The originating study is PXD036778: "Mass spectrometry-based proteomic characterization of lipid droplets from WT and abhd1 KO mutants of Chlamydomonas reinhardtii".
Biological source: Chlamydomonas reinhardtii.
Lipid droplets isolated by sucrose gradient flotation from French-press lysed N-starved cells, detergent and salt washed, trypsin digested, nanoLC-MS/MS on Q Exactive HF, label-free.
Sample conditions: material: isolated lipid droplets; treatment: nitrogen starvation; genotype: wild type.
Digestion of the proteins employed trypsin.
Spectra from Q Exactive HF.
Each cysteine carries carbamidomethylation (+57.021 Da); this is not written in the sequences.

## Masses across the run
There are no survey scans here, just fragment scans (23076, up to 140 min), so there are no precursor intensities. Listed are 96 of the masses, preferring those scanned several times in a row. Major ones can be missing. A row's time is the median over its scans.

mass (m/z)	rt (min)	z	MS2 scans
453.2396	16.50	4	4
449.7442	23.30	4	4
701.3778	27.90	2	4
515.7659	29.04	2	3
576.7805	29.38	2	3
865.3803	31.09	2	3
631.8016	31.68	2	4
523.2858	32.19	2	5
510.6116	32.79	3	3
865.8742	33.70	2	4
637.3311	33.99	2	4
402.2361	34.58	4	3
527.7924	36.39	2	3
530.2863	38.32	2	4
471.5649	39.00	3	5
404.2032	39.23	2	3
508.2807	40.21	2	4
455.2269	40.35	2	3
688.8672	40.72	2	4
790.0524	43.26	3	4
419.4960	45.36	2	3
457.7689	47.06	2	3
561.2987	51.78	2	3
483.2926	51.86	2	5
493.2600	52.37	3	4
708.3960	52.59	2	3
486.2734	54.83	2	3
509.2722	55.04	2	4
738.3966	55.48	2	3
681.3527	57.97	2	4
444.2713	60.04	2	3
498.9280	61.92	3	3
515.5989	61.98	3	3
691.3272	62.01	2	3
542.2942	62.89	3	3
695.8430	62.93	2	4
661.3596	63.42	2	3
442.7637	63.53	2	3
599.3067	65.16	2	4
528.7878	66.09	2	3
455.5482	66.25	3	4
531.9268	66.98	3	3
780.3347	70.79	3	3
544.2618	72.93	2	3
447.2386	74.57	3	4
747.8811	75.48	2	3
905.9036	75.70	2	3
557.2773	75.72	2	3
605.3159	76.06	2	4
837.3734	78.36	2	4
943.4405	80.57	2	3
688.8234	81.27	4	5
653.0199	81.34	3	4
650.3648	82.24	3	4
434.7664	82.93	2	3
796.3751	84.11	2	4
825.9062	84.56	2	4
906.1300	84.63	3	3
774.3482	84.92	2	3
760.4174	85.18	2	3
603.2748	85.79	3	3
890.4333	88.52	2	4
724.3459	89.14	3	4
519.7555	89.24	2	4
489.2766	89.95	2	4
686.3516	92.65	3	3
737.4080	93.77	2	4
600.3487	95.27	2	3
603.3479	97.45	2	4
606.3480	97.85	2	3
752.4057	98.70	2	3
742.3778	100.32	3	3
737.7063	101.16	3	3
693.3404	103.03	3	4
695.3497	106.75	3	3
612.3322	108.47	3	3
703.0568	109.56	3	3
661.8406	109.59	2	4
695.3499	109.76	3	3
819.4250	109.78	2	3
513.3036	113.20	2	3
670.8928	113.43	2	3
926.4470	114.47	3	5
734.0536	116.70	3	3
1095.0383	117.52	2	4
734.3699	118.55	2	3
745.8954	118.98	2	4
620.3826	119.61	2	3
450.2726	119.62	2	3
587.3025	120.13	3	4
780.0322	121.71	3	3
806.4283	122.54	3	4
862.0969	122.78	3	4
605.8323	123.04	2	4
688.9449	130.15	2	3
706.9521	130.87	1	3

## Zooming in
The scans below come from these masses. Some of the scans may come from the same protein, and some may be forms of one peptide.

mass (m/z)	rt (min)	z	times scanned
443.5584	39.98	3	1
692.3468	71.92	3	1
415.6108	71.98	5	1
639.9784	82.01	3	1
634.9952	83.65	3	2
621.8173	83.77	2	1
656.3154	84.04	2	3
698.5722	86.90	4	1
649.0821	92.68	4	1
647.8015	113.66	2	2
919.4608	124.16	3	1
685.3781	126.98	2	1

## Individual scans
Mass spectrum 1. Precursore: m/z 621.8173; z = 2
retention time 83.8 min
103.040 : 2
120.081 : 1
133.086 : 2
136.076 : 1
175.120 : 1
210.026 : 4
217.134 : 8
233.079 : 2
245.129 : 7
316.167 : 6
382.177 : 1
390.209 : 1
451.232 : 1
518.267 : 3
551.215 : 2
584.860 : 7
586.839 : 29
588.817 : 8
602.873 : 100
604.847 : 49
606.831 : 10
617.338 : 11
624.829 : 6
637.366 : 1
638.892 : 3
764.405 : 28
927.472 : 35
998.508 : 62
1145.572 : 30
Sequences that fit: {"PFAYFVQTGGR": 0.99}
Protein: Cytochrome b-c1 complex subunit Rieske, mitochondrial (risp, Q8HEB4)
Peak labels: 120.081 [immonium F] | 136.076 [immonium Y] | 175.120 [y1] | 217.134 [a2] | 245.129 [b2] | 316.167 [b3] | 382.177 [int. FAY] | 390.209 [y4] | 518.267 [y5] | 617.338 [y6] | 764.405 [y7] | 927.472 [y8] | 998.508 [y9] | 1145.572 [y10]

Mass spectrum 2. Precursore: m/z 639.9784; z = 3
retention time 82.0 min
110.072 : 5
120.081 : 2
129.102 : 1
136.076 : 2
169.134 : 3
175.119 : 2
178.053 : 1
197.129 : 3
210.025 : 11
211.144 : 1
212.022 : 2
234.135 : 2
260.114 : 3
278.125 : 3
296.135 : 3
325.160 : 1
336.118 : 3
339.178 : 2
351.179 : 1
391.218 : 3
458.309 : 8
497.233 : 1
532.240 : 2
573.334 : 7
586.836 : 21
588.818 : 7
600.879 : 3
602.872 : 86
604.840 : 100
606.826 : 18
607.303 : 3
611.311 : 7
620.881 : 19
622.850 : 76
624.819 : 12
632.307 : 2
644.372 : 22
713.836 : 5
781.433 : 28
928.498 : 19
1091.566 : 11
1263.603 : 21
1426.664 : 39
Sequences that fit: {"ASHPVYGDYFHADLVAR": 0.99}
Protein: DUF1365-domain-containing protein (CHLRE_06g269300v5, A0A2K3DN87)
Peak labels: 110.072 [immonium H] | 120.081 [immonium F] | 136.076 [immonium Y] | 175.119 [y1] | 278.125 [b3-H2O] | 296.135 [b3] | 336.118 [int. YGD] | 391.218 [y7 2+] | 458.309 [y4] | 532.240 [int. PVYGD] | 573.334 [y5] | 632.307 [y11 2+] | 644.372 [y6] | 713.836 [y12 2+] | 781.433 [y7] | 928.498 [y8] | 1091.566 [y9] | 1263.603 [y11] | 1426.664 [y12]

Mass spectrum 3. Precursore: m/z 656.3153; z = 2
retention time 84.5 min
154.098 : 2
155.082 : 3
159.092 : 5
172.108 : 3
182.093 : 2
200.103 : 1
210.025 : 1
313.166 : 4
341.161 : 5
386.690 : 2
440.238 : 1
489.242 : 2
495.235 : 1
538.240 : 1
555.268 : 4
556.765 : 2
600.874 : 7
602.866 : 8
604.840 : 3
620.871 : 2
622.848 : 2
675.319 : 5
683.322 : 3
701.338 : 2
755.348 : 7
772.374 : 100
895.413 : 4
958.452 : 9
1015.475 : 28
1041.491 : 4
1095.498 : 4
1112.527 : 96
Sequences that fit: {"QAPGWPWRDQA": 0.99}
Protein: DUF1365-domain-containing protein (CHLRE_06g269300v5, A0A2K3DN87)
Peak labels: 155.082 [int. PG] | 159.092 [immonium W] | 172.108 [a2] | 182.093 [b2-H2O] | 200.103 [b2] | 341.161 [int. PGW] | 386.690 [y6 2+] | 440.238 [int. PWR] | 489.242 [y4] | 555.268 [int. PWRD] | 556.765 [y9 2+] | 675.319 [y5] | 683.322 [int. PWRDQ] | 755.348 [y6-NH3] | 772.374 [y6] | 958.452 [y7] | 1015.475 [y8] | 1095.498 [y9-NH3] | 1112.527 [y9]

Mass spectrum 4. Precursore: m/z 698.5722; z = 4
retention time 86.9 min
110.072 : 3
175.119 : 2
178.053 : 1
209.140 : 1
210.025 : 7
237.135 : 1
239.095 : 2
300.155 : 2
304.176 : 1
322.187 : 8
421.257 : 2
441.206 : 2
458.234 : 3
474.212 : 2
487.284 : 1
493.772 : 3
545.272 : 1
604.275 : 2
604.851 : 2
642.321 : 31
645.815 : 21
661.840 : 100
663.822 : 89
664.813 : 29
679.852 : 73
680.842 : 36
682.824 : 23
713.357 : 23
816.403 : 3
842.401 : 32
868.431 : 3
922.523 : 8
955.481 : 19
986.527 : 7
Sequences that fit: {"ALHVSPFM[Oxidation]DM[Oxidation]HNTWHLEAPSPGER": 0.90}
Protein: DUF1365-domain-containing protein (CHLRE_06g269300v5, A0A2K3DN87)
Peak labels: 110.072 [immonium H] | 175.119 [y1] | 304.176 [b3-H2O] | 322.187 [b3] | 421.257 [b4] | 441.206 [y4-NH3] | 458.234 [y4] | 545.272 [y5] | 642.321 [y6] | 713.357 [y7] | 842.401 [y8] | 955.481 [y9]

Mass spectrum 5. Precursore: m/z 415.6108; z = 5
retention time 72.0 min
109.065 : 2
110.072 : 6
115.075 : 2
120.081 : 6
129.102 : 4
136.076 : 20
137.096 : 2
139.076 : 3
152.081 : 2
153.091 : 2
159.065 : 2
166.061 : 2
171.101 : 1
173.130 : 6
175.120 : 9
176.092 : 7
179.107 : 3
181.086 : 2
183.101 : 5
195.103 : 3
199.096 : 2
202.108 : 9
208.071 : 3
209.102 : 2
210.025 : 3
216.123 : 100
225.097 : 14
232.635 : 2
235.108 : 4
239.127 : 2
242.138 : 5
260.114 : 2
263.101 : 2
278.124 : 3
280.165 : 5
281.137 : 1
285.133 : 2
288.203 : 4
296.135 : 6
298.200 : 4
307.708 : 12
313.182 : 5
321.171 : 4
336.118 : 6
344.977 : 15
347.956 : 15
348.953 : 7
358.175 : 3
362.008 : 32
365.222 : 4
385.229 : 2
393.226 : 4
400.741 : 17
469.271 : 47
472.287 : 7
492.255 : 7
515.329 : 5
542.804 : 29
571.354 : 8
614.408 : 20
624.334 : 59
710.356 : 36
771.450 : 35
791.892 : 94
Against scan 2, this peptide measures about 156.10 Da heavier. The peaks in common include scan 2's b3 and y1. Moved by the same mass, divided by the ion's charge: that scan's y4 to 614.408 (y5 here), y7 2+ to 469.271 (y8 2+ here), y11 2+ to 710.356 (y12 2+ here), y12 2+ to 791.892 (y13 2+ here).
Sequences that fit: {"ASHPVYGDYFHADLVARR": 0.99}
Protein: DUF1365-domain-containing protein (CHLRE_06g269300v5, A0A2K3DN87)
Peak labels: 110.072 [immonium H] | 120.081 [immonium F] | 136.076 [immonium Y] | 175.120 [y1] | 209.102 [int. HA] | 225.097 [int. SH] | 278.124 [b3-H2O] | 285.133 [int. FH] | 296.135 [b3] | 307.708 [y5 2+] | 313.182 [y8 3+] | 336.118 [int. YGD] | 365.222 [y6 2+] | 385.229 [y3-NH3] | 400.741 [y7 2+] | 469.271 [y8 2+] | 492.255 [b5] | 542.804 [y9 2+] | 614.408 [y5] | 624.334 [y10 2+] | 710.356 [y12 2+] | 791.892 [y13 2+]

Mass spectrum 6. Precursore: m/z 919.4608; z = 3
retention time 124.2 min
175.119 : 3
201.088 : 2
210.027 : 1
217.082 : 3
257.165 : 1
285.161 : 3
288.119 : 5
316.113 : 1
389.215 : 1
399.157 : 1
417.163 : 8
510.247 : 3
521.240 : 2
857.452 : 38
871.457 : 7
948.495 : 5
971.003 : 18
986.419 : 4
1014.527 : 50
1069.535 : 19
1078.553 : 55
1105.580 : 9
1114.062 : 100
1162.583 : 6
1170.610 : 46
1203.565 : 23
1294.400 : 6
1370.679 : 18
Sequences that fit: {"TDAEIAQSAEVALSELRDPQKDVDR": 0.90}
Protein: Cytochrome b-c1 complex subunit Rieske, mitochondrial (risp, Q8HEB4)
Peak labels: 175.119 [y1] | 201.088 [int. AE] | 217.082 [b2] | 288.119 [b3] | 316.113 [int. DAE] | 389.215 [y3] | 399.157 [b4-H2O] | 417.163 [b4] | 857.452 [y7] | 971.003 [y17 2+] | 1014.527 [y18 2+] | 1069.535 [y19-H2O 2+] | 1078.553 [y19 2+] | 1114.062 [y20 2+] | 1170.610 [y21 2+]

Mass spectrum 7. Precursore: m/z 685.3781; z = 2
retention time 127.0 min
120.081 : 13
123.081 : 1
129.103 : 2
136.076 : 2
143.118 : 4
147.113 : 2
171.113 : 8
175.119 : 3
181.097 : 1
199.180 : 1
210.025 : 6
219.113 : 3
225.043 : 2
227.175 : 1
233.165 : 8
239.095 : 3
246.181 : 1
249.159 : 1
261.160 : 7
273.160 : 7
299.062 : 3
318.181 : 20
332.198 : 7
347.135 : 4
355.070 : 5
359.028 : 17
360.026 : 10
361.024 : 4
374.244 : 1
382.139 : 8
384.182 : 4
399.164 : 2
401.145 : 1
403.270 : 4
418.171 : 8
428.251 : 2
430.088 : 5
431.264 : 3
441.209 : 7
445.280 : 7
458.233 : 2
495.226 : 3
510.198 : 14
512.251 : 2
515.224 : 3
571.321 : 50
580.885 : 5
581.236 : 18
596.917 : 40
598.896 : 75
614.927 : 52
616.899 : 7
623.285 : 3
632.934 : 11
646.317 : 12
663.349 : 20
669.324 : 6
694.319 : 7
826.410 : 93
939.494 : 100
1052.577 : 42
Sequences that fit: {"VAFLIYW[Dioxidation]QAVK": 0.90}
Protein: DUF1365-domain-containing protein (CHLRE_06g269300v5, A0A2K3DN87)
Peak labels: 120.081 [immonium F] | 129.103 [y1-H2O] | 136.076 [immonium Y] | 143.118 [a2] | 147.113 [y1] | 171.113 [b2] | 199.180 [int. LI-CO] | 219.113 [int. AF] | 227.175 [int. LI] | 233.165 [int. FL-CO] | 246.181 [y2] | 261.160 [int. FL] | 318.181 [b3] | 332.198 [int. AFL] | 347.135 [int. W[Dioxidation]Q] | 374.244 [int. FLI] | 382.139 [int. YW[Dioxidation]] | 403.270 [a4] | 418.171 [int. W[Dioxidation]QA] | 428.251 [y4-NH3] | 431.264 [b4] | 445.280 [y4] | 495.226 [int. IYW[Dioxidation]] | 510.198 [int. YW[Dioxidation]Q] | 581.236 [int. YW[Dioxidation]QA] | 623.285 [int. IYW[Dioxidation]Q] | 646.317 [y5-NH3] | 663.349 [y5] | 826.410 [y6] | 939.494 [y7] | 1052.577 [y8]

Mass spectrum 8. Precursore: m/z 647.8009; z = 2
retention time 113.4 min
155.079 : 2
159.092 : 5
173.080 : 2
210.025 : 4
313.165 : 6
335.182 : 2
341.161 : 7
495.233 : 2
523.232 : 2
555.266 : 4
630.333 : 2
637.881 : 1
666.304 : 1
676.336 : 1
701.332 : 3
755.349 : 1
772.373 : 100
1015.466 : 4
Sequences that fit: {"[Gln->pyro-Glu]-QAPGWPWRDQA": 0.60}
Protein: DUF1365-domain-containing protein (CHLRE_06g269300v5, A0A2K3DN87), if the peptide is right
Peak labels: 155.079 [a2] | 159.092 [immonium W] | 341.161 [int. PGW] | 495.233 [a5] | 523.232 [b5] | 555.266 [int. PWRD] | 755.349 [y6-NH3] | 772.373 [y6] | 1015.466 [y8]

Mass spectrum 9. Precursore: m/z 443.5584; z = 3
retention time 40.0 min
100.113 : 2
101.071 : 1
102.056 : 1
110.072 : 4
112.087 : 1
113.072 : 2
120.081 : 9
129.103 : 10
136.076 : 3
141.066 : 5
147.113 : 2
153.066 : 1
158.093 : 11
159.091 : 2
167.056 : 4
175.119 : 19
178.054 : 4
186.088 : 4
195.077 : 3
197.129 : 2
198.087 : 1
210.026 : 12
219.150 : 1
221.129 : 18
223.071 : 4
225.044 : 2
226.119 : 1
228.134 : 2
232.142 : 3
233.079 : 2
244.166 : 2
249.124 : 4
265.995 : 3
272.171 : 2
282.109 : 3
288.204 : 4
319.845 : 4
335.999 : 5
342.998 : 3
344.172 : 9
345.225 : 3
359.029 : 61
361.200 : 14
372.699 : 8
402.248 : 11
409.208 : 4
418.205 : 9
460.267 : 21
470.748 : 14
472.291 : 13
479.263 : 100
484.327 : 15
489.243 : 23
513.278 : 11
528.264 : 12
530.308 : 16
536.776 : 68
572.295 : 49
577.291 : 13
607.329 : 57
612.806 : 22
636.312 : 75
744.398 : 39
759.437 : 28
Sequences that fit: {"NAADGRHFVWR": 0.99}
Protein: DUF1365-domain-containing protein (CHLRE_06g269300v5, A0A2K3DN87)
Peak labels: 110.072 [immonium H] | 112.087 [immonium R-NH3] | 120.081 [immonium F] | 158.093 [a2] | 159.091 [immonium W] | 175.119 [y1] | 186.088 [b2] | 344.172 [y2-NH3] | 361.200 [y2] | 372.699 [y5 2+] | 460.267 [y3] | 470.748 [y7-NH3 2+] | 479.263 [y7 2+] | 528.264 [y8-NH3 2+] | 536.776 [y8 2+] | 572.295 [y9 2+] | 744.398 [y5]

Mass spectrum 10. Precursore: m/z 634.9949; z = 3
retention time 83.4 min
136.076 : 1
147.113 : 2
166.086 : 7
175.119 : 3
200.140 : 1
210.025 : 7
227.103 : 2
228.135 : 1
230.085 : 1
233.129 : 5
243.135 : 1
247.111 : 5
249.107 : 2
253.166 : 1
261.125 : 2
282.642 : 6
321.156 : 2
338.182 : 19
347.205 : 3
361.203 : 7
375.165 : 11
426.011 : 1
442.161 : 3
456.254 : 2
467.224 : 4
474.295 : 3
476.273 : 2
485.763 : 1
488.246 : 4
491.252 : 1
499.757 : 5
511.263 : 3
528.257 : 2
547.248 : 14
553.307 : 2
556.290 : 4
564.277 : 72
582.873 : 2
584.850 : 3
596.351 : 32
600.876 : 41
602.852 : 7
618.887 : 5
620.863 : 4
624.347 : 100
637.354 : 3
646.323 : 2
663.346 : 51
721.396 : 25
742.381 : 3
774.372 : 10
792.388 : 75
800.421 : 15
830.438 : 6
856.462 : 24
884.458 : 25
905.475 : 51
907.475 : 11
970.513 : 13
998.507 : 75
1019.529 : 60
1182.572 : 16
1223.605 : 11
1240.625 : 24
Sequences that fit: {"IREGPAPYNLEVPEYR": 0.99}
Protein: Cytochrome b-c1 complex subunit Rieske, mitochondrial (risp, Q8HEB4)
Peak labels: 136.076 [immonium Y] | 175.119 [y1] | 200.140 [int. NL-CO] | 227.103 [int. PE] | 228.135 [int. NL] | 233.129 [int. PY-CO] | 243.135 [int. LE] | 253.166 [b2-NH3] | 261.125 [int. PY] | 282.642 [y4 2+] | 321.156 [y2-NH3] | 338.182 [y2] | 361.203 [b7 2+] | 375.165 [int. PYN] | 456.254 [b4] | 467.224 [y3] | 499.757 [b9 2+] | 547.248 [y4-NH3] | 553.307 [b5] | 556.290 [b10 2+] | 564.277 [y4] | 596.351 [a6] | 624.347 [b6] | 646.323 [y5-NH3] | 663.346 [y5] | 721.396 [b7] | 774.372 [y6-H2O] | 792.388 [y6] | 856.462 [a8] | 884.458 [b8] | 905.475 [y7] | 970.513 [a9] | 998.507 [b9] | 1182.572 [y9] | 1223.605 [b11-NH3] | 1240.625 [b11]

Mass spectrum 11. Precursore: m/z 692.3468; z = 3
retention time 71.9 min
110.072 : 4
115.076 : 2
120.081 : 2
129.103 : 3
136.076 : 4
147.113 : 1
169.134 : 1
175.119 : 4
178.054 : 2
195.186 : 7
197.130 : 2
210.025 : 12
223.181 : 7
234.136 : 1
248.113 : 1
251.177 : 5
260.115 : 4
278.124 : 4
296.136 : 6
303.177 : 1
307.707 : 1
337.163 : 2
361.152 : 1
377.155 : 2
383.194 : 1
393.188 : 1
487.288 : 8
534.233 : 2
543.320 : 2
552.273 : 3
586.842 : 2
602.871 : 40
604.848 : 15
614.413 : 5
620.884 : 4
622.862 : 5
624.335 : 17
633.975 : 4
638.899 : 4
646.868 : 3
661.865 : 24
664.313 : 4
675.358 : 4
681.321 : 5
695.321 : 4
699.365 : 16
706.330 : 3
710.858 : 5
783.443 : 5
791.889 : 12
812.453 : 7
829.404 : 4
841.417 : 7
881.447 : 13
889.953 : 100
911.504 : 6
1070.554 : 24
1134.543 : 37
Sequences that fit: {"ASHPVYGDYFHADLVARR with an M+1 precursor": 0.90}
Protein: DUF1365-domain-containing protein (CHLRE_06g269300v5, A0A2K3DN87)
Peak labels: 110.072 [immonium H] | 120.081 [immonium F] | 136.076 [immonium Y] | 175.119 [y1] | 278.124 [b3-H2O] | 296.136 [b3] | 307.707 [y5 2+] | 393.188 [b4] | 614.413 [y5] | 624.335 [y10 2+] | 783.443 [y7-NH3] | 791.889 [y13 2+] | 841.417 [y14 2+] | 881.447 [y15-NH3 2+] | 889.953 [y15 2+]

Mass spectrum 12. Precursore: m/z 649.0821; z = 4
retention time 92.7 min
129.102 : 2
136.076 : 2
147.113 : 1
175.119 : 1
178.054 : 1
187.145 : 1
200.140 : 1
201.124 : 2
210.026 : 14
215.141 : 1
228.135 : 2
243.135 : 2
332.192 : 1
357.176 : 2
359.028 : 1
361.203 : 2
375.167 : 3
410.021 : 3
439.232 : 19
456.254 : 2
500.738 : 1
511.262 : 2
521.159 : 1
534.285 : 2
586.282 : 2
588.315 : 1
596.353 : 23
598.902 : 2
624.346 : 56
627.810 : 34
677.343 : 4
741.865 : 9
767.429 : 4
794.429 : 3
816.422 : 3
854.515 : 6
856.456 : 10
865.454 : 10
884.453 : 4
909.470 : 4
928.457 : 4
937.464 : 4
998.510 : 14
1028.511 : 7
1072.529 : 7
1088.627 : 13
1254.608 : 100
Relative to scan 10, the neutral mass is about 690.34 Da heavier. Shared peaks include that scan's b4, b6, b7 2+, b8 and b9. Moved by the same mass, divided by the ion's charge: that scan's y1 to 865.454 (y7 here), y2 to 1028.511 (y8 here), y4 to 1254.608 (y10 here), y4 2+ to 627.810 (y10 2+ here).
Sequences that fit: {"IREGPAPYNLEVPEYRFTEGQK": 0.99}
Protein: Cytochrome b-c1 complex subunit Rieske, mitochondrial (risp, Q8HEB4)
Peak labels: 129.102 [y1-H2O] | 136.076 [immonium Y] | 147.113 [y1] | 200.140 [int. NL-CO] | 215.141 [int. LE-CO] | 228.135 [int. NL] | 243.135 [int. LE] | 332.192 [y3] | 357.176 [int. NLE] | 361.203 [b7 2+] | 375.167 [int. PYN] | 439.232 [b4-NH3] | 456.254 [b4] | 596.353 [a6] | 624.346 [b6] | 627.810 [y10 2+] | 677.343 [y11 2+] | 741.865 [y12 2+] | 865.454 [y7] | 884.453 [b8] | 928.457 [y15-NH3 2+] | 998.510 [b9] | 1028.511 [y8] | 1254.608 [y10]

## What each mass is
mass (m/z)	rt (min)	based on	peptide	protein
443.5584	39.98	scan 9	NAADGRHFVWR	DUF1365-domain-containing protein (A0A2K3DN87)
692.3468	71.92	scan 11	ASHPVYGDYFHADLVARR with an M+1 precursor	DUF1365-domain-containing protein (A0A2K3DN87)
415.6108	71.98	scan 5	ASHPVYGDYFHADLVARR	DUF1365-domain-containing protein (A0A2K3DN87)
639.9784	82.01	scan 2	ASHPVYGDYFHADLVAR	DUF1365-domain-containing protein (A0A2K3DN87)
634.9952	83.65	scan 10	IREGPAPYNLEVPEYR	risp
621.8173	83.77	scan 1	PFAYFVQTGGR	risp
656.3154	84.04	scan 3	QAPGWPWRDQA	DUF1365-domain-containing protein (A0A2K3DN87)
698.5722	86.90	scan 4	ALHVSPFM[Oxidation]DM[Oxidation]HNTWHLEAPSPGER	DUF1365-domain-containing protein (A0A2K3DN87)
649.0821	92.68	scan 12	IREGPAPYNLEVPEYRFTEGQK	risp
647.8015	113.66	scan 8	[Gln->pyro-Glu]-QAPGWPWRDQA (uncertain)	DUF1365-domain-containing protein (A0A2K3DN87), if the peptide is right
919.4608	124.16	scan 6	TDAEIAQSAEVALSELRDPQKDVDR	risp
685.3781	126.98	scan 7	VAFLIYW[Dioxidation]QAVK	DUF1365-domain-containing protein (A0A2K3DN87)

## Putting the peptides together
- Scans 1, 6, 10 and 12: 4 peptides of Cytochrome b-c1 complex subunit Rieske, mitochondrial (risp, Q8HEB4). These scans cover residues 100-110, 168-192 and 237-258 of its 262 residues.
- Scans 2, 3, 4, 5, 7, 9 and 11: 6 peptides of DUF1365-domain-containing protein (CHLRE_06g269300v5, A0A2K3DN87). These scans cover residues 117-140, 147-164, 215-225 and 338-359 of its 359 residues. Scan 8 may belong here too.